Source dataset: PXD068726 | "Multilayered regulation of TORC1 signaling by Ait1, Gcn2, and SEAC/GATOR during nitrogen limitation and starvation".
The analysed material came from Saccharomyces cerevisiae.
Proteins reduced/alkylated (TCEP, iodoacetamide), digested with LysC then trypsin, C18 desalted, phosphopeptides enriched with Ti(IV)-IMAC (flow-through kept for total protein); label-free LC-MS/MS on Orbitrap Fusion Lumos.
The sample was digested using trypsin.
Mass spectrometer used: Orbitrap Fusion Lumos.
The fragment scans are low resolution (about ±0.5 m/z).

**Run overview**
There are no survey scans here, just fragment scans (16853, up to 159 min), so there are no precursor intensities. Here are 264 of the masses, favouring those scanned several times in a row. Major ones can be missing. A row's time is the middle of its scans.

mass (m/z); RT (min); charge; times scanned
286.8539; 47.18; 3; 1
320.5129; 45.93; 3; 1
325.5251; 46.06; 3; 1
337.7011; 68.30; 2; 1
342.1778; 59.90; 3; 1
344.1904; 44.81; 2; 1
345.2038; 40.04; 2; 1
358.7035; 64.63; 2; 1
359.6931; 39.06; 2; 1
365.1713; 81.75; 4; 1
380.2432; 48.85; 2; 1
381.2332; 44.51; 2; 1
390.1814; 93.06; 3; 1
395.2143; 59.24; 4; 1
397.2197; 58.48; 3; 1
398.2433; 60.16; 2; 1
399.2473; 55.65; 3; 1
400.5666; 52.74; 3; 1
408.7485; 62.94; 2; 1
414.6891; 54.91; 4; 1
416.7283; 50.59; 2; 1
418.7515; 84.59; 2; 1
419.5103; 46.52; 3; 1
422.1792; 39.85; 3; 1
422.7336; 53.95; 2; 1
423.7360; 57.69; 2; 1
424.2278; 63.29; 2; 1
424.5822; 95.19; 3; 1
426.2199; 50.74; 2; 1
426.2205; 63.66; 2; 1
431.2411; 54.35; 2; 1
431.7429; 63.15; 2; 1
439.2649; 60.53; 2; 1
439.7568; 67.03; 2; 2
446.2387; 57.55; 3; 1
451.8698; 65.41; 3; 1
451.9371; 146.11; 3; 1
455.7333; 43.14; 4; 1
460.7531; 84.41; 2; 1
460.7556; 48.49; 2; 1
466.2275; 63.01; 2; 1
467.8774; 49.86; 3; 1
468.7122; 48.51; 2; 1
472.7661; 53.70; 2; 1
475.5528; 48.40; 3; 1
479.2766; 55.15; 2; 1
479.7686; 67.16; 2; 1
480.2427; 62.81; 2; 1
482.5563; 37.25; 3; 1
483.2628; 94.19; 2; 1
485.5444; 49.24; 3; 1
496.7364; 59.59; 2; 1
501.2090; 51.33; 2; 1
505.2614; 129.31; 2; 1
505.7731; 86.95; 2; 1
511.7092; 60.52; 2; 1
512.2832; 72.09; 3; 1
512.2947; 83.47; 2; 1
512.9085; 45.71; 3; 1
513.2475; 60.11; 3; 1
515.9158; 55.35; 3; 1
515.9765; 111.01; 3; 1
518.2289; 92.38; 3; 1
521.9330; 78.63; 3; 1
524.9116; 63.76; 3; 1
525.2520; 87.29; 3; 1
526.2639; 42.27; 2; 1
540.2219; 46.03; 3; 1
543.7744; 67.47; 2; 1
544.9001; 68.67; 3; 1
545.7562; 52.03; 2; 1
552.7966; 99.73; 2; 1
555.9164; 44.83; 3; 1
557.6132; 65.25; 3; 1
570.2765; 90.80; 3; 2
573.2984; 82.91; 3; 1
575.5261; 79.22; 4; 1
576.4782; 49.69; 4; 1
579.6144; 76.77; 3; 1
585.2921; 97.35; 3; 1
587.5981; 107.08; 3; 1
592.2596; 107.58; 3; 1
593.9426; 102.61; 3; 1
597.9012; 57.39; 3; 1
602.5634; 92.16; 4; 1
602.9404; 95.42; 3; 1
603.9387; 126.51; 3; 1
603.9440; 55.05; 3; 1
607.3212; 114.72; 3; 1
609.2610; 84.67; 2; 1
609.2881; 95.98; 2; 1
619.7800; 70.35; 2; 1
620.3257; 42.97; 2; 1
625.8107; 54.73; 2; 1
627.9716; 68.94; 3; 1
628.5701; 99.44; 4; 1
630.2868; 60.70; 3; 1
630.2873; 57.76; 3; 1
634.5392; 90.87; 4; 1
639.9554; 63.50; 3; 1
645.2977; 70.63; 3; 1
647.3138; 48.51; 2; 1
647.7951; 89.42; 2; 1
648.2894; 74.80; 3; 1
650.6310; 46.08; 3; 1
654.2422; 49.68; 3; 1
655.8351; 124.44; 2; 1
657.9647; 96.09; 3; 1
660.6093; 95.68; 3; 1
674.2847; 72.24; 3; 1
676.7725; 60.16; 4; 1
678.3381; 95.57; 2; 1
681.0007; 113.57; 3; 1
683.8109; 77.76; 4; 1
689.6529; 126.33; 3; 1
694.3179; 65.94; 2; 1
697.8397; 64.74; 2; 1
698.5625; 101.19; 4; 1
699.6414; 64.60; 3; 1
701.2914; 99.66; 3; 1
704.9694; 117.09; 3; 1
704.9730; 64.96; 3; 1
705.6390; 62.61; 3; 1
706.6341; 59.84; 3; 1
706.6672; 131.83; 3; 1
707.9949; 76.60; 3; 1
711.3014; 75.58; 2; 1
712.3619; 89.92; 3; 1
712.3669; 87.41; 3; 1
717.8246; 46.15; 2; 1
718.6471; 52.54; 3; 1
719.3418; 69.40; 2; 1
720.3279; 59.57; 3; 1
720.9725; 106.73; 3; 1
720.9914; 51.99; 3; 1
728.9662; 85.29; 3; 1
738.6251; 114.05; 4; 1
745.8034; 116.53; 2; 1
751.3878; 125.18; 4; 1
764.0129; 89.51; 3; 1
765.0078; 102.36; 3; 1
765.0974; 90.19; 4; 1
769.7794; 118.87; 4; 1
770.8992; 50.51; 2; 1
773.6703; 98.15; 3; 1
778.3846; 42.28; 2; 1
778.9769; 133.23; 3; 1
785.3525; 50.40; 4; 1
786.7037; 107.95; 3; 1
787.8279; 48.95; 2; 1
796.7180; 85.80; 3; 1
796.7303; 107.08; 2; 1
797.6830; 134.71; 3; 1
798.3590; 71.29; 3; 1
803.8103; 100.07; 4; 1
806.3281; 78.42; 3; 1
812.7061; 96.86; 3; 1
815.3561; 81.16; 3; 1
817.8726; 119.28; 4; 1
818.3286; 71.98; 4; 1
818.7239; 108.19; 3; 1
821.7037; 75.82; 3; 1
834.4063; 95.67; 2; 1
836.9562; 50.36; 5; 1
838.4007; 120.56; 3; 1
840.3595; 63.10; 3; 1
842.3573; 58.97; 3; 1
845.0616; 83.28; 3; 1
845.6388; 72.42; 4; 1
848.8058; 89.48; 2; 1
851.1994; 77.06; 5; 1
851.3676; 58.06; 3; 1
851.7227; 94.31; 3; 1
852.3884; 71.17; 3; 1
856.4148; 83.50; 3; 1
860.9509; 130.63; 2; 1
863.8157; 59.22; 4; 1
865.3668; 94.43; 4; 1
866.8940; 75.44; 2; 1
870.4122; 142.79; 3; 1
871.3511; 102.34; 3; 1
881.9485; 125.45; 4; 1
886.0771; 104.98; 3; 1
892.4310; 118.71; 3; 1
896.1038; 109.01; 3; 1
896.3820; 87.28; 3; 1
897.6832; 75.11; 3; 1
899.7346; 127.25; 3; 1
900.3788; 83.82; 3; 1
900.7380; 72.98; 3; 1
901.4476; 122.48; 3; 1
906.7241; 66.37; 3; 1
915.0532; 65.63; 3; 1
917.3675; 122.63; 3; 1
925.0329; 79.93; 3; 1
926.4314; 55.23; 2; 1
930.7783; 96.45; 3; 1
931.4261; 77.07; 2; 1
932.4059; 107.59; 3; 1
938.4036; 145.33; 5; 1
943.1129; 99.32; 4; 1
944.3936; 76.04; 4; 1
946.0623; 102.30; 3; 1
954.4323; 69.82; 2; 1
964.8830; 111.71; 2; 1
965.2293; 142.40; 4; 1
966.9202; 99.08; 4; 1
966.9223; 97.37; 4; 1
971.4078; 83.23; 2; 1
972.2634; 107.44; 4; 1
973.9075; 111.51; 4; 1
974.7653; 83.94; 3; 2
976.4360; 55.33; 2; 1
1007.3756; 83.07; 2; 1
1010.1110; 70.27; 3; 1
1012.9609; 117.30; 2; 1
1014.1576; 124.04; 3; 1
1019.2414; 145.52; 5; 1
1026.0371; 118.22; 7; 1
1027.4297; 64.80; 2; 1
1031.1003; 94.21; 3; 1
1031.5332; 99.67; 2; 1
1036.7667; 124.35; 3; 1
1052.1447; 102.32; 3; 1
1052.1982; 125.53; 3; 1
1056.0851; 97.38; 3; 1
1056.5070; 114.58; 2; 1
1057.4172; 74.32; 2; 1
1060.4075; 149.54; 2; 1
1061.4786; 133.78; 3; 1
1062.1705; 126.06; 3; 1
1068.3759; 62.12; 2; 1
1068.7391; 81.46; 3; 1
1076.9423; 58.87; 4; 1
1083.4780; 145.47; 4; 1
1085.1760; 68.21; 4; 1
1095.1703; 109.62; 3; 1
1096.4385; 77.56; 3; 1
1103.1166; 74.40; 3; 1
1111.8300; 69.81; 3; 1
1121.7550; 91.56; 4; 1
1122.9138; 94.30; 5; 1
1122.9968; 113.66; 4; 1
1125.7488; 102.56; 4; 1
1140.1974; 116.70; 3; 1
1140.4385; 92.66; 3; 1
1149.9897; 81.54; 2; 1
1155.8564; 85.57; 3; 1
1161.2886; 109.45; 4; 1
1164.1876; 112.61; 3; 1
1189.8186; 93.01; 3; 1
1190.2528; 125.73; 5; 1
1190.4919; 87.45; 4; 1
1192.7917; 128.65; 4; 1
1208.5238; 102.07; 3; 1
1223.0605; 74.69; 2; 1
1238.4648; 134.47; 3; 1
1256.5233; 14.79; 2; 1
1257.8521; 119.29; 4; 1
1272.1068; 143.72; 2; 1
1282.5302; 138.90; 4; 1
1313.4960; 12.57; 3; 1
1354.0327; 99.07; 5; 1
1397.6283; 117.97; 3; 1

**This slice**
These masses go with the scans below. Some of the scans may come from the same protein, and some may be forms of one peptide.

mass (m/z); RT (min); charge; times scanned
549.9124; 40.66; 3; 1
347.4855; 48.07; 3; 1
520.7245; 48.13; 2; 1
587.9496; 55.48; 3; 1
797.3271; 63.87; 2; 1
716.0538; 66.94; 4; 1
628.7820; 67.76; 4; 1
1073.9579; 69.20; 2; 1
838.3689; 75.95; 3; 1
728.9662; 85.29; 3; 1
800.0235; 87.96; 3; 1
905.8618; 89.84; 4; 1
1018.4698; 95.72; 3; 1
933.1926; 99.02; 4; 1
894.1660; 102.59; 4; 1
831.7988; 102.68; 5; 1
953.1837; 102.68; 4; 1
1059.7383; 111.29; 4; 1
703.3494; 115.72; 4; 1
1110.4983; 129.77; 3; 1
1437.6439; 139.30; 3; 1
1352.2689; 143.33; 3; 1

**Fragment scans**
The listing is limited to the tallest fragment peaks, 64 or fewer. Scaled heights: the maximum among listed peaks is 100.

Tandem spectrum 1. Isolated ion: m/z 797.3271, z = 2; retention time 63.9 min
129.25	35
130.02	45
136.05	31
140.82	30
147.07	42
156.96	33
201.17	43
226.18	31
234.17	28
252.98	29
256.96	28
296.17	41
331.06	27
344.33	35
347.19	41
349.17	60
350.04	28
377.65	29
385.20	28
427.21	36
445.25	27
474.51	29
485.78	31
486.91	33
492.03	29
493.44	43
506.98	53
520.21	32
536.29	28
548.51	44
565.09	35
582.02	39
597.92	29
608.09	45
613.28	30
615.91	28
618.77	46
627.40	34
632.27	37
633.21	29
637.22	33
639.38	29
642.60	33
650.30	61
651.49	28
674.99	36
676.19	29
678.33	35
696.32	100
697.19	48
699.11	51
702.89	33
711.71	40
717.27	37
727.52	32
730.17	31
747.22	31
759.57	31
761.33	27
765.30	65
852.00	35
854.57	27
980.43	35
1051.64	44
Labelled peaks: {"imm(Y)": 136.05, "y1": 147.07, "a2": 201.17, "y2": 234.17, "y3-H2O": 331.06, "b3": 344.33, "y3": 349.17, "b4-H2O": 427.21, "b4": 445.25, "y6": 696.32, "y6 isotope": 697.19, "y7-H3PO4": 765.30, "y9-H3PO4": 980.43}
First choice: IDDTASQS(+79.97)PSYDSK (fairly high)
From: Ubiquitin ligase-binding protein BUL2 (BUL2, Q03758)

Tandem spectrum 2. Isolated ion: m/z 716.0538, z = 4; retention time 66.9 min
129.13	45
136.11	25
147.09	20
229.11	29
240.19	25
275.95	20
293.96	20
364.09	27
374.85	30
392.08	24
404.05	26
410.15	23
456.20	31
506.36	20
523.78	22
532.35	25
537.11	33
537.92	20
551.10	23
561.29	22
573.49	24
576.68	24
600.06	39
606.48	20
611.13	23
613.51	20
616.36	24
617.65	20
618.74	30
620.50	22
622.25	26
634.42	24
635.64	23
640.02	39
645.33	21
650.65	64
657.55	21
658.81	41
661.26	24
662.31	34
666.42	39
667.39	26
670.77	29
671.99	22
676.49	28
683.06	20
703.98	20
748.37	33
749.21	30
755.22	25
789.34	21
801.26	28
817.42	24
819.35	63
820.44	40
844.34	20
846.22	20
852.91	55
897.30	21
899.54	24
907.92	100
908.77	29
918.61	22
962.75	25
Labelled peaks: {"y1-H2O": 129.13, "y1": 147.09, "b2": 275.95, "b6++": 374.85, "y3": 404.05, "b7++": 410.15, "b4": 506.36, "y4": 532.35, "b11-H3PO4++": 622.25, "y5": 661.26, "b11-H2O++": 662.31, "y11++": 703.98, "b6": 748.37, "y6": 789.34, "b7-H2O": 801.26, "b7": 819.35, "b7 isotope": 820.44, "y7": 918.61}
First choice: M(+15.99)KDDLEAIQS(+79.97)NNEEDDEKEQEQK (high)
From: Ubiquitin carboxyl-terminal hydrolase 1 (UBP1, P25037)

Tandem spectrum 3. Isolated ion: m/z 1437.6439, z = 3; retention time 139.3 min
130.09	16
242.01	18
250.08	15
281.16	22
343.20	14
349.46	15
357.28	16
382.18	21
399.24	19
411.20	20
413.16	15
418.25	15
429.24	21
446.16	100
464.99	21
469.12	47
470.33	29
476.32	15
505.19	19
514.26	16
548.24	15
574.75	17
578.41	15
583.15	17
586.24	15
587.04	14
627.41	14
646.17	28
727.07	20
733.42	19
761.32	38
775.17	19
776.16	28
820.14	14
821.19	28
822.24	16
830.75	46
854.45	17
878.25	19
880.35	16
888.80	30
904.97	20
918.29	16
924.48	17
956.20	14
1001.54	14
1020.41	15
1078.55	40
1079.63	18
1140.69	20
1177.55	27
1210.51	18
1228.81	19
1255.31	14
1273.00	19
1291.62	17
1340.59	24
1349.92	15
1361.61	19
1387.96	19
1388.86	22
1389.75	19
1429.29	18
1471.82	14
Labelled peaks: nothing assigned
First choice: no confident match

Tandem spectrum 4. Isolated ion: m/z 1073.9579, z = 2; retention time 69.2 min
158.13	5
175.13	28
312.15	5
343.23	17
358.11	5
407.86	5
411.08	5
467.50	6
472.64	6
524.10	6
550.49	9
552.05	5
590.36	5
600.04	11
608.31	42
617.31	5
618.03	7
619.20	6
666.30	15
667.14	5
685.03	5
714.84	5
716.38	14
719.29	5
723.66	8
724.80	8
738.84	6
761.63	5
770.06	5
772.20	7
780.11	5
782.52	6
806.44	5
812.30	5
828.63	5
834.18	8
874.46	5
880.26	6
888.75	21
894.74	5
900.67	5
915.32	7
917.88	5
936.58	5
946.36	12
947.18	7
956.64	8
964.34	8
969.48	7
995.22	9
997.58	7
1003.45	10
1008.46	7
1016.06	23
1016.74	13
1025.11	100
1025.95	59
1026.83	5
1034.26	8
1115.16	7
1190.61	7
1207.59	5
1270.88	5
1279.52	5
Labelled peaks: {"y1-NH3": 158.13, "y1": 175.13, "b4-H2O": 343.23, "y11-H3PO4++": 608.31, "y12++": 714.84, "b14-H3PO4++": 716.38, "b7": 719.29, "y13-H3PO4++": 723.66, "b8": 834.18, "y16-H3PO4++": 888.75, "y9-H3PO4": 946.36, "y17++": 995.22, "parent-H3PO4++": 1025.11, "b11": 1190.61}
First choice: ASDSQDDDIRSAST(+79.97)TNLDR (low) / ASDSQDDDIRS(+79.97)ASTTNLDR (very low) / ASDSQDDDIRSASTT(+79.97)NLDR (very low) / ASDSQDDDIRSAS(+79.97)TTNLDR (very low)
Positional isomers that this scan does not fully resolve.
From: Ubiquitin ligase-binding protein BUL2 (BUL2, Q03758)

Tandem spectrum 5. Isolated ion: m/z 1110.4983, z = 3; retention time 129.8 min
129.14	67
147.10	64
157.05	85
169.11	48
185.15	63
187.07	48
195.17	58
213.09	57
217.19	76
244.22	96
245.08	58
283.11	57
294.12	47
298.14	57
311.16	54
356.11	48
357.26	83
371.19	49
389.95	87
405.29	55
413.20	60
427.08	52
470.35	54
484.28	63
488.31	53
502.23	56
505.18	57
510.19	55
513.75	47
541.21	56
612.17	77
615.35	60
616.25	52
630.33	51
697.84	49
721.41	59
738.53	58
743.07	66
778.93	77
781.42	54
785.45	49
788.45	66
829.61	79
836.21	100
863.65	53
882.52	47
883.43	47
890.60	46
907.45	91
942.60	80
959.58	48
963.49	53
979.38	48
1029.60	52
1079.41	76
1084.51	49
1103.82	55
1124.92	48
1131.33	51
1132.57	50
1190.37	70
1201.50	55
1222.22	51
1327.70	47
Labelled peaks: {"y1-H2O": 129.14, "y1": 147.10, "a2": 157.05, "b2": 185.15, "b3": 298.14, "b4": 413.20, "b5": 484.28, "y4": 505.18, "y6": 721.41, "b8-H3PO4": 781.42, "y7": 836.21, "y15++": 863.65, "y8": 907.45, "b17-H3PO4++": 963.49, "y10": 1079.41}
First choice: AIIDADS(+79.97)ITQHPDFQQYLNTAADTDDNEK (low) / AIIDADSIT(+79.97)QHPDFQQYLNTAADTDDNEK (very low) / AIIDADSITQHPDFQQY(+79.97)LNTAADTDDNEK (very low) / AIIDADSITQHPDFQQYLNT(+79.97)AADTDDNEK (very low)
Positional isomers that this scan does not fully resolve.
From: DNA-binding protein REB1 (REB1, P21538)

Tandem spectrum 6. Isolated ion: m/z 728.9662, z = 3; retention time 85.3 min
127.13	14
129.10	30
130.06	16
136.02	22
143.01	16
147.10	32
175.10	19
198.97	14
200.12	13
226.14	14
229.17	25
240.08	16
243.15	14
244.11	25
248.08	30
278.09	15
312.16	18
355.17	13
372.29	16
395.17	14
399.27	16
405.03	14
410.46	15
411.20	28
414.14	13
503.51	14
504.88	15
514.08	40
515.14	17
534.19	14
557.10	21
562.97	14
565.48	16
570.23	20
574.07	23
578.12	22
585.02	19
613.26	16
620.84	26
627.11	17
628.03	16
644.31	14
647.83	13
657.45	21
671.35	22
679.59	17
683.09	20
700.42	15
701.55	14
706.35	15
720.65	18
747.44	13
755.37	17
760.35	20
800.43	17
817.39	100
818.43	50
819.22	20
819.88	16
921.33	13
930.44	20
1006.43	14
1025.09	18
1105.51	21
Labelled peaks: {"y1-H2O": 129.10, "imm(Y)": 136.02, "b2": 143.01, "y1": 147.10, "a3": 243.15, "y2": 248.08, "b4": 399.27, "y3": 411.20, "b5": 514.08, "b5 isotope": 515.14, "y6": 760.35, "y7": 817.39, "y7 isotope": 818.43, "y8": 930.44}
First choice: AAQQDSS(+79.97)EDENIGGEYYTK (low) / AAQQDS(+79.97)SEDENIGGEYYTK (low)
Positional isomers that this scan does not fully resolve.
From: Ubiquitin carboxyl-terminal hydrolase 1 (UBP1, P25037)

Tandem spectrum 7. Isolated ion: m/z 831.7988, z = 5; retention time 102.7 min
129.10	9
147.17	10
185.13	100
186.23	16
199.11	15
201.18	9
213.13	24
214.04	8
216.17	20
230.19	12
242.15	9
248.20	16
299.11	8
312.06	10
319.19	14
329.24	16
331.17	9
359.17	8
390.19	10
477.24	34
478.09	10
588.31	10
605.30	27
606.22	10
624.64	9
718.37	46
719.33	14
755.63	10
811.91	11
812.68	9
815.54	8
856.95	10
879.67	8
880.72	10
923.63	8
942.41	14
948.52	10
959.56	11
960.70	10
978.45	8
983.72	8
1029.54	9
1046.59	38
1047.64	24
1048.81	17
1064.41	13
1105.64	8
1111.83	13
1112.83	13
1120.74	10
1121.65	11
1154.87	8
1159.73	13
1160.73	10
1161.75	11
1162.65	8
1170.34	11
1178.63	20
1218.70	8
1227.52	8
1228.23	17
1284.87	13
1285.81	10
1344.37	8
Labelled peaks: {"y1-H2O": 129.10, "y1": 147.17, "a2": 185.13, "b2": 213.13, "y2": 248.20, "y3": 319.19, "y4": 390.19, "y5": 477.24, "y5 isotope": 478.09, "y6-NH3": 588.31, "y6": 605.30, "y6 isotope": 606.22, "y7": 718.37, "y7 isotope": 719.33, "b17-H3PO4++": 948.52, "y9": 959.56, "a9": 978.45, "y10-NH3": 1029.54, "y10": 1046.59, "y10 isotope": 1047.64, "b20-H3PO4++": 1105.64, "b20++": 1154.87, "y11": 1159.73, "y11 isotope": 1160.73, "b23-H3PO4++": 1227.52, "b24-H3PO4++": 1284.87}
First choice: VISQDTQPHQQKS(+79.97)PSHDNEAGSVDNSEISQLLQSAATK (low) / VISQDTQPHQQKSPS(+79.97)HDNEAGSVDNSEISQLLQSAATK (very low) / VIS(+79.97)QDTQPHQQKSPSHDNEAGSVDNSEISQLLQSAATK (very low) / VISQDT(+79.97)QPHQQKSPSHDNEAGSVDNSEISQLLQSAATK (very low)
Positional isomers that this scan does not fully resolve.
From: DNA-binding protein REB1 (REB1, P21538), if the peptide is right

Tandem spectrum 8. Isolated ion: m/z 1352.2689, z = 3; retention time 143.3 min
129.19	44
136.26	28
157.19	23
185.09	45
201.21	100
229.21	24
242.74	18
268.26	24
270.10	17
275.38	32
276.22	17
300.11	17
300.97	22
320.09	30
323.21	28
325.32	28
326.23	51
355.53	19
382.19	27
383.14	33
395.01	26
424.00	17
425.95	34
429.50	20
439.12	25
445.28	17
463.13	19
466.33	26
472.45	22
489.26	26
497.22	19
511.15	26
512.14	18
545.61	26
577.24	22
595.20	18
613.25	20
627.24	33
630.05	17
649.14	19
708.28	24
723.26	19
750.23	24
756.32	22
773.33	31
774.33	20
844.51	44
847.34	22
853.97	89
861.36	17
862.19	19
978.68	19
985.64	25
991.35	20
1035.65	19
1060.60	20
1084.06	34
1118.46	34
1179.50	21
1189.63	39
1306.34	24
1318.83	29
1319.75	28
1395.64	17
Labelled peaks: {"y1-H2O": 129.19, "imm(Y)": 136.26, "a2": 201.21, "b2": 229.21, "y2": 275.38, "y4": 489.26, "b6": 708.28, "y7": 773.33, "y8": 844.51, "y10": 1060.60, "y29+++": 1084.06, "y11": 1189.63, "y12": 1318.83}
First choice: DISNYDPLNGEVDGVTS(+79.97)DDEDEYIEETDALGNTIKK selected as M+1 (low) / DISNYDPLNGEVDGVT(+79.97)SDDEDEYIEETDALGNTIKK selected as M+1 (very low)
Positional isomers that this scan does not fully resolve.
From: Ubiquitin carboxyl-terminal hydrolase 1 (UBP1, P25037)

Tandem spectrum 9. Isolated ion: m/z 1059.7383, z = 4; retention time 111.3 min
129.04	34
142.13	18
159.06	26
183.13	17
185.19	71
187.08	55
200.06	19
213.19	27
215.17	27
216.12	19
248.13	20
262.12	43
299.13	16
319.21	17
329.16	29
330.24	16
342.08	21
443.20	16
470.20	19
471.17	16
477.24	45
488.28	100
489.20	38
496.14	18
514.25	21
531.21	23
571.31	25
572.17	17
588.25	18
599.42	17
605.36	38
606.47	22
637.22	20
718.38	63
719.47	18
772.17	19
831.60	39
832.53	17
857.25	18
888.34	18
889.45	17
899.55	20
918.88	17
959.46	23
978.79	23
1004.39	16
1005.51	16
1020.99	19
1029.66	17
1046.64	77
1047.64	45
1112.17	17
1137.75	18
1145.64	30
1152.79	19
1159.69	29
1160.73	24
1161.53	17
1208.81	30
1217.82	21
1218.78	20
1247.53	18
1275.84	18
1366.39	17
Labelled peaks: {"y1-H2O": 129.04, "a2": 185.19, "b2": 213.19, "y2": 248.13, "y3": 319.21, "y5": 477.24, "y6": 605.36, "y7": 718.38, "y7 isotope": 719.47, "y8": 831.60, "y8 isotope": 832.53, "y9 or y27-H3PO4+++": 959.46, "y10": 1046.64, "y10 isotope": 1047.64, "b20-H2O++": 1145.64, "y11": 1159.69, "y11 isotope": 1160.73, "b22-H3PO4++": 1217.82, "y23++": 1247.53}
First choice: VISQDTQPHQQKS(+79.97)PSHDNEAGS(+79.97)VDNSEISQLLQSAATK selected as M+1 (very low) / VISQDTQPHQQKS(+79.97)PSHDNEAGSVDNS(+79.97)EISQLLQSAATK selected as M+1 (very low) / VISQDTQPHQQKS(+79.97)PS(+79.97)HDNEAGSVDNSEISQLLQSAATK selected as M+1 (very low) / VIS(+79.97)QDTQPHQQKS(+79.97)PSHDNEAGSVDNSEISQLLQSAATK selected as M+1 (very low)
Positional isomers that this scan does not fully resolve.
From: DNA-binding protein REB1 (REB1, P21538), if the peptide is right

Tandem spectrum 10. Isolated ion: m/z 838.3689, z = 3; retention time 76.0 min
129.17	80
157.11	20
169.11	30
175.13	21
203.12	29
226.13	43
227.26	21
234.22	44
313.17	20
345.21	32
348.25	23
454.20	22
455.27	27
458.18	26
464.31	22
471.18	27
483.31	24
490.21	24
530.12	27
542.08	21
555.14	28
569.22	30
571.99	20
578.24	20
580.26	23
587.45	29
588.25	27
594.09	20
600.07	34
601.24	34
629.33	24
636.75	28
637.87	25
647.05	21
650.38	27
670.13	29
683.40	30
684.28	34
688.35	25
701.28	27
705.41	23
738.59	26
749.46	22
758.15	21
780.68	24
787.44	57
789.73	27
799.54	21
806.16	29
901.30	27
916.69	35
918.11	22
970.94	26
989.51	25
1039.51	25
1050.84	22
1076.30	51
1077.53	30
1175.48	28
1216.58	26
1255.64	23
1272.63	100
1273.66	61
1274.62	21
Labelled peaks: {"y1-H2O": 129.17, "y3++": 175.13, "y2": 234.22, "a4": 454.20, "y4": 464.31, "b5-H3PO4": 471.18, "b5": 569.22, "y5": 601.24, "y12++": 636.75, "b12++ or b13-H3PO4++": 670.13, "b6": 684.28, "y6": 688.35, "y14++": 758.15, "y7": 787.44, "y9": 989.51, "y10": 1076.30, "y12": 1272.63, "y12 isotope": 1273.66}
First choice: NS(+79.97)LSSDN(+0.98)LSNKPVSSDVSHDDSK (very low) / N(+0.98)S(+79.97)LSSDNLSNKPVSSDVSHDDSK (very low) / NS(+79.97)LSSDNLSN(+0.98)KPVSSDVSHDDSK (very low)
From: Arrestin-related trafficking adapter 6 (ALY1, P36117)

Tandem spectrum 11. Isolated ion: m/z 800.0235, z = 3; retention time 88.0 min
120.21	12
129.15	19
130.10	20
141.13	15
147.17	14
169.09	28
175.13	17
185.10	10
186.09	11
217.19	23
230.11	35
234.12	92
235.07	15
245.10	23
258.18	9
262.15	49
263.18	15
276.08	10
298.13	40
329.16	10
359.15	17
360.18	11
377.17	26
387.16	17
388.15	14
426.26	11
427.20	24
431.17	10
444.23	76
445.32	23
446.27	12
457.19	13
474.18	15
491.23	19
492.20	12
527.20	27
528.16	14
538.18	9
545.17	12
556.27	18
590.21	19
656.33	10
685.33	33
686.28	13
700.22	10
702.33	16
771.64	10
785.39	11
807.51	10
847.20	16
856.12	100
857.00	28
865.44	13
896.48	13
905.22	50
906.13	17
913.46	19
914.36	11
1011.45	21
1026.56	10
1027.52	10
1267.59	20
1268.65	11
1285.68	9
Labelled peaks: {"imm(F)": 120.21, "y1-H2O": 129.15, "y1-NH3": 130.10, "y1": 147.17, "a2": 234.12, "b2-NH3": 245.10, "y2-H2O": 258.18, "b2": 262.15, "y2": 276.08, "y3-H2O": 329.16, "b3-H2O": 359.15, "b3": 377.17, "y4-H2O": 426.26, "y4-NH3": 427.20, "y4": 444.23, "y4 isotope": 445.32, "b4-NH3": 474.18, "b4": 491.23, "y5-H3PO4": 527.20, "b5": 590.21, "y6-H3PO4": 656.33, "b12-H2O++": 685.33, "y7-H3PO4": 785.39, "y14-H3PO4++": 807.51, "y15-H3PO4++ or y14++": 856.12, "y15++": 905.22, "y8-H3PO4": 913.46, "y8-H3PO4 isotope": 914.36, "y8": 1011.45, "y9-H3PO4 or b17++": 1026.56}
First choice: NFDNVPAEEEEIKEET(+79.97)PAEK (high)
From: Leucine--tRNA ligase, cytoplasmic (CDC60, P26637)

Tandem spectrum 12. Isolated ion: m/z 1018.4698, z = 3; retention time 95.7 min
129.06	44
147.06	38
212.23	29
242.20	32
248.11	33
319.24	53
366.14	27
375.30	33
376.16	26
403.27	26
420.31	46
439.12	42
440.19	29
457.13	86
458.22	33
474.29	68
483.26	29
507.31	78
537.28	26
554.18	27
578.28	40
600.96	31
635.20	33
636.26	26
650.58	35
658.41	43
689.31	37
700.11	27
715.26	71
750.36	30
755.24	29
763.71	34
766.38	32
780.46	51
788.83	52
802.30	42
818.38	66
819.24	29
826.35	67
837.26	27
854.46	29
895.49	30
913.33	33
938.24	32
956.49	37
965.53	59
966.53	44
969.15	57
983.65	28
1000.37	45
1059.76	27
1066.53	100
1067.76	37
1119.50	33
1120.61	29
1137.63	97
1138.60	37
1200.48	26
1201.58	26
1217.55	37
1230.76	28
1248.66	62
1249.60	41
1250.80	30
Labelled peaks: {"y1-H2O": 129.06, "y1": 147.06, "y2": 248.11, "y3": 319.24, "y4-NH3": 403.27, "y4": 420.31, "b10++ or b5-NH3": 457.13, "b5": 474.29, "y10-H3PO4++": 483.26, "y5": 507.31, "b6-NH3": 554.18, "y6": 578.28, "y7": 635.20, "b14++": 658.41, "b15++": 715.26, "b8": 755.24, "b16++": 788.83, "y9-H3PO4": 818.38, "y9-H3PO4 isotope": 819.24, "b9": 826.35, "b10": 913.33, "y10-H3PO4": 965.53, "y10-H3PO4 isotope": 966.53, "y18++": 983.65, "b11": 1000.37, "y11-H3PO4": 1066.53, "y12-H3PO4": 1137.63, "y12-H3PO4 isotope": 1138.60, "b23-H2O++": 1200.48}
First choice: KGSSNPPSASSSNNNFLQATFS(+79.97)NGASTATK selected as M+1 (fairly high)
From: Ubiquitin ligase-binding protein BUL2 (BUL2, Q03758)

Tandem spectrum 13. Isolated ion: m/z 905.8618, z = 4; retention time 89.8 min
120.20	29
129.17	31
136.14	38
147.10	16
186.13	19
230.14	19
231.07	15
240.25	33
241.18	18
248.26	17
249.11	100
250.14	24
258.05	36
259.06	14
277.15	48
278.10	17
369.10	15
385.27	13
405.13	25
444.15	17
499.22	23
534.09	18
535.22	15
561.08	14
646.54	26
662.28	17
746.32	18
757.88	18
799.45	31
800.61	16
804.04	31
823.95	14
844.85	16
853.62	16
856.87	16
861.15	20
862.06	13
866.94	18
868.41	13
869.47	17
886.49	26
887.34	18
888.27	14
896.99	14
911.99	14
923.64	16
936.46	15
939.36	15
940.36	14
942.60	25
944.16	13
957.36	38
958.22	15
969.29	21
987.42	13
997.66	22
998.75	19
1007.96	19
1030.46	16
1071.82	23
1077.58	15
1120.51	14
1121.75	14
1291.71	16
Labelled peaks: {"y1-H2O": 129.17, "imm(Y)": 136.14, "y1": 147.10, "y2-H2O": 230.14, "y2": 248.26, "a2": 249.11, "b2": 277.15, "y3": 385.27, "b3": 405.13, "y4": 499.22, "b4": 534.09, "y11++": 646.54, "y5": 662.28, "y13++": 746.32, "y19+++": 757.88, "y6": 799.45, "y6 isotope": 800.61, "y14++": 804.04, "y7-H2O": 868.41, "y7": 886.49, "y7 isotope": 887.34, "y8-H2O": 939.36, "y8": 957.36, "y8 isotope": 958.22, "y18++": 1071.82, "y9": 1120.51, "y11": 1291.71}
First choice: FEQEFEDS(+79.97)EEEKEYDDAEGNYASHYNHTK (fairly high) / FEQEFEDSEEEKEY(+79.97)DDAEGNYASHYNHTK (very low)
Positional isomers that this scan does not fully resolve.
From: Ubiquitin carboxyl-terminal hydrolase 1 (UBP1, P25037)

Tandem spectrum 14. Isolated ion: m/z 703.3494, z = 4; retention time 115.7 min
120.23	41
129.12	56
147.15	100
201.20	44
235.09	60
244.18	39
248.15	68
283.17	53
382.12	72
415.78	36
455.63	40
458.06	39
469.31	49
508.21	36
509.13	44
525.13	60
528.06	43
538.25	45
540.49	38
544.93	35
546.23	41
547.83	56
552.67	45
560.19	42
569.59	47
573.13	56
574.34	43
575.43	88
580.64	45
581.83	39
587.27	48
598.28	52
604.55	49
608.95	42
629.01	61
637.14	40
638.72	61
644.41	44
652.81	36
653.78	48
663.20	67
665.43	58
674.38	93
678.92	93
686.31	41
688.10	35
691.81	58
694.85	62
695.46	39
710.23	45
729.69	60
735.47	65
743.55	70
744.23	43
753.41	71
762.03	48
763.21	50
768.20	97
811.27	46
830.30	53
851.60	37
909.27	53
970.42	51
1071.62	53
Labelled peaks: {"imm(F)": 120.23, "a1 or y1-H2O": 129.12, "y1": 147.15, "y2": 248.15, "b3-H3PO4": 283.17, "y4": 508.21, "b12++": 652.81, "parent-H3PO4++++": 678.92, "y6": 710.23, "y8": 970.42, "y9": 1071.62}
First choice: RGS(+79.97)VPANFHGNSLSPHTFISDLFTK selected as M+1 (fairly high)
From: Arrestin-related trafficking adapter 6 (ALY1, P36117)

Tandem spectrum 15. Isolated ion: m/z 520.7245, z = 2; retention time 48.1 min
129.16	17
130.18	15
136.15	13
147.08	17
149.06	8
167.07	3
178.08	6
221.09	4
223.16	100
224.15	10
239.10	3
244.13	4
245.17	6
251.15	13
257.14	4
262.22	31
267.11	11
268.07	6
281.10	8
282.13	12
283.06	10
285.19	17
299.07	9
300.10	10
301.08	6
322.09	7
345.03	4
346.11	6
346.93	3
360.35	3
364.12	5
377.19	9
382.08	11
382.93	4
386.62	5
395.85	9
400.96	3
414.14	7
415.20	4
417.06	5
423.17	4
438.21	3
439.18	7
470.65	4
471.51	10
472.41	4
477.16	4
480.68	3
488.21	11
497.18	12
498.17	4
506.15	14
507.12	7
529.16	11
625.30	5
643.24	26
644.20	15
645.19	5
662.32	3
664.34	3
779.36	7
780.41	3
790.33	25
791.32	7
Labelled peaks: {"y1-H2O": 129.16, "imm(Y)": 136.15, "y1": 147.08, "a2": 223.16, "y2-H2O": 244.13, "b2": 251.15, "y2": 262.22, "y5++": 322.09, "y3": 377.19, "y6++": 395.85, "y7++": 477.16, "y4-H2O": 488.21, "y4": 506.15, "y5-H2O": 625.30, "y5": 643.24, "y5 isotope": 644.20, "b5": 664.34, "b6": 779.36, "b6 isotope": 780.41, "y6": 790.33, "y6 isotope": 791.32}
First choice: SYFHEDDK (high)
From: Triosephosphate isomerase (TPI1, P00942)

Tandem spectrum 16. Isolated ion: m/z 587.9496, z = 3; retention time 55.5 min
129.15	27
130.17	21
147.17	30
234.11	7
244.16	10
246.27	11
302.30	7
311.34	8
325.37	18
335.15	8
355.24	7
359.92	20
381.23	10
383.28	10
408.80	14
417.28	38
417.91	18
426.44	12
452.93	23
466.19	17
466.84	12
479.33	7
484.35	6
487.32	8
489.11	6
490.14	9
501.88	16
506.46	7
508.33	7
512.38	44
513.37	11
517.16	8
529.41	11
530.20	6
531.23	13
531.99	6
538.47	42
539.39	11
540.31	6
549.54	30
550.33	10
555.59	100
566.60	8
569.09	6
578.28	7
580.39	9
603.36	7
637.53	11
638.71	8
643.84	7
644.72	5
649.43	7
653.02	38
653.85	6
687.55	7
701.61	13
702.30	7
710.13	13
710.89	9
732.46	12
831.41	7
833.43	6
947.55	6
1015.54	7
Labelled peaks: {"a1 or y1-H2O": 129.15, "y1": 147.17, "y2": 246.27, "y5++": 302.30, "b5++": 325.37, "a3": 355.24, "b6-H3PO4++": 359.92, "b3": 383.28, "b6++": 408.80, "b7-H3PO4++": 417.28, "b7++": 466.19, "a4": 484.35, "y9-H3PO4++": 508.33, "b4": 512.38, "b4 isotope": 513.37, "b9-H3PO4++": 531.23, "parent-H3PO4+++": 555.59, "b9++": 580.39, "y5": 603.36, "b10++": 637.53, "b5": 649.43, "b11-H3PO4++": 653.02, "b12-H3PO4++": 710.13, "y6": 732.46, "y7": 831.41, "b7-H3PO4": 833.43, "y9-H3PO4": 1015.54}
First choice: RIIEHS(+79.97)DVENENVK (high)
From: Ubiquitin carboxyl-terminal hydrolase 1 (UBP1, P25037)

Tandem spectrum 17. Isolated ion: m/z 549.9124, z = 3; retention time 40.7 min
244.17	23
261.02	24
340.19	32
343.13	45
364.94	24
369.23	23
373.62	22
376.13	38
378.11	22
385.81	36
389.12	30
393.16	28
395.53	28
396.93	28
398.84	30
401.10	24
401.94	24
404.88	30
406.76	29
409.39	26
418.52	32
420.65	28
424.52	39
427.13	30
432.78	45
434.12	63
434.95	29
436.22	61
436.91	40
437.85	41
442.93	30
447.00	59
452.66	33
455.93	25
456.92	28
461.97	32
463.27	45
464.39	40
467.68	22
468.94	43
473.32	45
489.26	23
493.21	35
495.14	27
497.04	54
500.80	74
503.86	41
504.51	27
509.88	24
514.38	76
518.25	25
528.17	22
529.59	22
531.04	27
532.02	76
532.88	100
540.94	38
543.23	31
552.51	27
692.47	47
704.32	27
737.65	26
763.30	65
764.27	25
Labelled peaks: {"y2-H2O": 244.17, "b3": 343.13, "y3": 376.13, "y4": 463.27, "y6": 692.47, "b14++": 737.65, "y7": 763.30, "y7 isotope": 764.27}
First choice: NNNNNNSIANDSNSR (fairly high)
From: DNA-binding protein REB1 (REB1, P21538)

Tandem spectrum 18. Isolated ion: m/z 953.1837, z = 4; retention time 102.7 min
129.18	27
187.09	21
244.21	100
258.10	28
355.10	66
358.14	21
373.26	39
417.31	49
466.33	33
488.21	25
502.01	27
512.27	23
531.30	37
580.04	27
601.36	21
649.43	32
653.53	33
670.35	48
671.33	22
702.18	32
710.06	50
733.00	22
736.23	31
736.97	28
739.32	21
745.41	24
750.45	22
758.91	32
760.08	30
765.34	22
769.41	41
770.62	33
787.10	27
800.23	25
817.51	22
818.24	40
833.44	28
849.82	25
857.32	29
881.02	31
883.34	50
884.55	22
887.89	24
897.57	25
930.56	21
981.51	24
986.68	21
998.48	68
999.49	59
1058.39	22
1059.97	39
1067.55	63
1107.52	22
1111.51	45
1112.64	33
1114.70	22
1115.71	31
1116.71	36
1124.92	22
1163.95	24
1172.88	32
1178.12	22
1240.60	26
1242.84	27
Relative to scan 16, this peptide measures about 2047.88 Da heavier. The peaks in common include scan 16's b4, b5 and b7++.
Labelled peaks: {"a1 or y1-H2O": 129.18, "y3++": 187.09, "y2": 244.21, "y3": 373.26, "b7-H3PO4++": 417.31, "b7++": 466.33, "y4": 488.21, "b4": 512.27, "b9-H3PO4++": 531.30, "y5": 601.36, "b5": 649.43, "y6-H3PO4": 670.35, "y6-H3PO4 isotope": 671.33, "b11++": 702.18, "b12-H3PO4++": 710.06, "b12++": 758.91, "y7-H3PO4": 769.41, "b7-H3PO4": 833.44, "b15-H3PO4++": 881.02, "y8-H3PO4": 883.34, "y8": 981.51, "y9-H3PO4": 998.48, "y10-H3PO4": 1111.51, "y10-H3PO4 isotope": 1112.64, "b19++": 1172.88, "y11-H3PO4": 1240.60}
First choice: RIIEHS(+79.97)DVENENVKDNEELQEIDNVS(+79.97)LDEPK (high)
From: Ubiquitin carboxyl-terminal hydrolase 1 (UBP1, P25037)

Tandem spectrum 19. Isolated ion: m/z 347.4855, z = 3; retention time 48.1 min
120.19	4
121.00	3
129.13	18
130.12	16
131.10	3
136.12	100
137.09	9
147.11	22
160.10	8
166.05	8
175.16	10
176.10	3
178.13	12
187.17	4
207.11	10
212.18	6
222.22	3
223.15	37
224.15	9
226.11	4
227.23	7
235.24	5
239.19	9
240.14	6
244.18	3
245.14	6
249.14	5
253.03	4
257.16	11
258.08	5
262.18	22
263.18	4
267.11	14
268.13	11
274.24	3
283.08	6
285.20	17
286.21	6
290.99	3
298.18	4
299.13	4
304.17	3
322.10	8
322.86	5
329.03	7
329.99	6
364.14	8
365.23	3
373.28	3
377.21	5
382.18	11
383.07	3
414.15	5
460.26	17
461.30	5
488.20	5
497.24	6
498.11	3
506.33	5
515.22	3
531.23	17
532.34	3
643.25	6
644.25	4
Same neutral mass as scan 15, at another charge and at about the same time. Shared peaks include scan 15's y1, y2, y3, y4 and y5.
Labelled peaks: {"imm(F)": 120.19, "y1-H2O": 129.13, "imm(Y)": 136.12, "y1": 147.11, "a2": 223.15, "y2": 262.18, "y3": 377.21, "y4": 506.33, "y5": 643.25}
First choice: SYFHEDDK (high)
From: Triosephosphate isomerase (TPI1, P00942)

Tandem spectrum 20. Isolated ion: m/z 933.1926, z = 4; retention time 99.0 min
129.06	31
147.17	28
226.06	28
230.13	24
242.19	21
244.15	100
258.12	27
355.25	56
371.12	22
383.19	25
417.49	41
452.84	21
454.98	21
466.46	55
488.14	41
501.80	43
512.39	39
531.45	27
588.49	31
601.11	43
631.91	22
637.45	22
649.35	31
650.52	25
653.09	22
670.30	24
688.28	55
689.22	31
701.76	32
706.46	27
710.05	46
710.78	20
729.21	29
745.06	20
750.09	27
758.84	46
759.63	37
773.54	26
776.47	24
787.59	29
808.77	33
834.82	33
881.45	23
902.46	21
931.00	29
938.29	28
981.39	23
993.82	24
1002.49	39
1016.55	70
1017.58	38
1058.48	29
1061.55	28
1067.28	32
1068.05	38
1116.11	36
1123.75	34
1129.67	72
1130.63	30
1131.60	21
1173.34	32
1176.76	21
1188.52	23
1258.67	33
Relative to scan 18, the neutral mass is about 79.96 Da lighter. Shared peaks include scan 18's b4, b5, b7++, b12++, y2, y4 and y5.
Labelled peaks: {"a1 or y1-H2O": 129.06, "y1": 147.17, "a2": 242.19, "y2": 244.15, "a3": 355.25, "b3": 383.19, "b7-H3PO4++": 417.49, "b7++": 466.46, "y4": 488.14, "b4": 512.39, "b9-H3PO4++": 531.45, "b10-H3PO4++": 588.49, "y5": 601.11, "b10++": 637.45, "b5": 649.35, "b11-H3PO4++": 653.09, "y6-H2O": 670.30, "y6": 688.28, "y6 isotope": 689.22, "b11++ or b17+++": 701.76, "b12-H3PO4++": 710.05, "b12++": 758.84, "y7": 787.59, "b13++": 808.77, "y17++": 993.82, "y9": 1016.55, "y9 isotope": 1017.58, "y18++": 1058.48, "b9-H3PO4": 1061.55, "b18-H3PO4++": 1067.28, "b18++": 1116.11, "b19-H3PO4++": 1123.75, "y10": 1129.67, "y10 isotope": 1130.63, "y11": 1258.67}
First choice: RIIEHS(+79.97)DVENENVKDNEELQEIDNVSLDEPK (high)
From: Ubiquitin carboxyl-terminal hydrolase 1 (UBP1, P25037)

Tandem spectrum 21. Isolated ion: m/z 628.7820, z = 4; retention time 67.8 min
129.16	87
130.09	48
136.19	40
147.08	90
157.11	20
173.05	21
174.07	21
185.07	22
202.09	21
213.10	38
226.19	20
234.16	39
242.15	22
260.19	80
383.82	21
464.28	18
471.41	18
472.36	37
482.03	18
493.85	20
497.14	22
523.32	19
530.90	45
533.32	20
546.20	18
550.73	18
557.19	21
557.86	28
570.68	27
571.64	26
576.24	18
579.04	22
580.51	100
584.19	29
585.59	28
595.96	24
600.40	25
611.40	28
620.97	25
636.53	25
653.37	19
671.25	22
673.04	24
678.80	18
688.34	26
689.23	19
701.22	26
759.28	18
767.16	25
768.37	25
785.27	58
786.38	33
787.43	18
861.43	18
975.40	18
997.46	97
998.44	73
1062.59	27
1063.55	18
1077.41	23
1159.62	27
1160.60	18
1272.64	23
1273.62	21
Labelled peaks: {"y1-H2O": 129.16, "y1": 147.08, "a2": 174.07, "b2-NH3": 185.07, "b2": 202.09, "y2": 234.16, "y4": 464.28, "b4": 482.03, "y5-NH3": 584.19, "b11++": 620.97, "y6-NH3": 671.25, "y6": 688.34, "y13++": 701.22, "y12": 1272.64, "y12 isotope": 1273.62}
First choice: NSLS(+79.97)SDNLSNKPVSSDVSHDDSK (very low) / NSLSSDNLS(+79.97)NKPVSSDVSHDDSK (very low) / NSLSS(+79.97)DNLSNKPVSSDVSHDDSK (very low) / NSLSSDNLSNKPVS(+79.97)SDVSHDDSK (very low)
Positional isomers that this scan does not fully resolve.
From: Arrestin-related trafficking adapter 6 (ALY1, P36117)

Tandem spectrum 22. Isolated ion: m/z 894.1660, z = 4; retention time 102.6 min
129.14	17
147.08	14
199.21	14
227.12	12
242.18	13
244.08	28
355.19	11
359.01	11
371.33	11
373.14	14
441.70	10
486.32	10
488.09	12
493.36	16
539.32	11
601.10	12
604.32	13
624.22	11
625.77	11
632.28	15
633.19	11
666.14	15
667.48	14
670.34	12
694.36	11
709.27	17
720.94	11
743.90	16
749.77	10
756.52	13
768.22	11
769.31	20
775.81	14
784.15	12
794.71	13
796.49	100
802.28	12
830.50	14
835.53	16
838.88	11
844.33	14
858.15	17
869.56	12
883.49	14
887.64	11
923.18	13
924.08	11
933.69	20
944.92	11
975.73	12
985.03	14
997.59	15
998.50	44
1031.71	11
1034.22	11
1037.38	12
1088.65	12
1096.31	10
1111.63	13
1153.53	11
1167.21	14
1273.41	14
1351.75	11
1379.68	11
Compared with scan 20, the neutral mass is about 156.11 Da lighter. The peaks in common include scan 20's y1, y2, y4 and y5. Moved by the same mass: that scan's b3 to 227.12 (b2 here), b5 to 493.36 (b4 here).
Labelled peaks: {"y1-H2O": 129.14, "y1": 147.08, "a2": 199.21, "b2": 227.12, "y2": 244.08, "y3-H2O": 355.19, "y3": 373.14, "y4": 488.09, "b4": 493.36, "y5": 601.10, "y6-H3PO4": 670.34, "y6": 768.22, "y7-H3PO4": 769.31, "y8-H3PO4": 883.49, "b16++": 933.69, "y17-H3PO4++": 985.03, "y17++": 1034.22, "b9": 1037.38, "y9": 1096.31, "y10-H3PO4": 1111.63, "b12": 1379.68}
First choice: IIEHSDVENENVKDNEELQEIDNVS(+79.97)LDEPK (high)
From: Ubiquitin carboxyl-terminal hydrolase 1 (UBP1, P25037)

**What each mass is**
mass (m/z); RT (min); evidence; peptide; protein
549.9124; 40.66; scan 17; NNNNNNSIANDSNSR; REB1
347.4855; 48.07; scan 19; SYFHEDDK; TPI1
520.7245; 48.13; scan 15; SYFHEDDK; TPI1
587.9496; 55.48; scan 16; RIIEHS(+79.97)DVENENVK; UBP1
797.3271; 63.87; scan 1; IDDTASQS(+79.97)PSYDSK; BUL2
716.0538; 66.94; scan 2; M(+15.99)KDDLEAIQS(+79.97)NNEEDDEKEQEQK; UBP1
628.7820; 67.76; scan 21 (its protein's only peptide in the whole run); NSLS(+79.97)SDNLSNKPVSSDVSHDDSK (site uncertain); ALY1 (rests on one peptide)
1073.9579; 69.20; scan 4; ASDSQDDDIRSAST(+79.97)TNLDR (site uncertain); BUL2
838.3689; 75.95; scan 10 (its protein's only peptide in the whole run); NS(+79.97)LSSDN(+0.98)LSNKPVSSDVSHDDSK (uncertain); ALY1 (rests on one peptide)
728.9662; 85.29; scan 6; AAQQDSS(+79.97)EDENIGGEYYTK (site uncertain); UBP1
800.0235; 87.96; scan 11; NFDNVPAEEEEIKEET(+79.97)PAEK; CDC60
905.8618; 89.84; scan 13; FEQEFEDS(+79.97)EEEKEYDDAEGNYASHYNHTK (site uncertain); UBP1
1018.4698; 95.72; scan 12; KGSSNPPSASSSNNNFLQATFS(+79.97)NGASTATK selected as M+1; BUL2
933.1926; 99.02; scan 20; RIIEHS(+79.97)DVENENVKDNEELQEIDNVSLDEPK; UBP1
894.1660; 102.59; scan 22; IIEHSDVENENVKDNEELQEIDNVS(+79.97)LDEPK; UBP1
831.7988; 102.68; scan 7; VISQDTQPHQQKS(+79.97)PSHDNEAGSVDNSEISQLLQSAATK (uncertain); REB1, if the peptide is right
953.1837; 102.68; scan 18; RIIEHS(+79.97)DVENENVKDNEELQEIDNVS(+79.97)LDEPK; UBP1
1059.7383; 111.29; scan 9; VISQDTQPHQQKS(+79.97)PSHDNEAGS(+79.97)VDNSEISQLLQSAATK selected as M+1 (only a guess); REB1, if the peptide is right
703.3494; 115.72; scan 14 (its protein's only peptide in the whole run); RGS(+79.97)VPANFHGNSLSPHTFISDLFTK selected as M+1; ALY1 (rests on one peptide)
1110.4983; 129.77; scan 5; AIIDADS(+79.97)ITQHPDFQQYLNTAADTDDNEK (site uncertain); REB1
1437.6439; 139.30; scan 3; unknown; -
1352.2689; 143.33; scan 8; DISNYDPLNGEVDGVTS(+79.97)DDEDEYIEETDALGNTIKK selected as M+1 (site uncertain); UBP1

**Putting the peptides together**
- Scans 1, 4 and 12: 3 peptides of Ubiquitin ligase-binding protein BUL2 (BUL2, Q03758). These scans cover residues 56-74, 550-563 and 815-844 of its 920 residues.
- Scans 2, 6, 8, 13, 16, 18, 20 and 22: 7 peptides of Ubiquitin carboxyl-terminal hydrolase 1 (UBP1, P25037). These scans cover residues 525-543, 548-643 and 746-768 of its 809 residues.
- Scans 5 and 17: 2 peptides of DNA-binding protein REB1 (REB1, P21538). These scans cover residues 180-194 and 254-282 of its 810 residues. Scans 7 and 9 may belong here too.
- Scans 10, 14 and 21: 2 peptides of Arrestin-related trafficking adapter 6 (ALY1, P36117). These scans cover residues 181-203 and 218-242 of its 915 residues.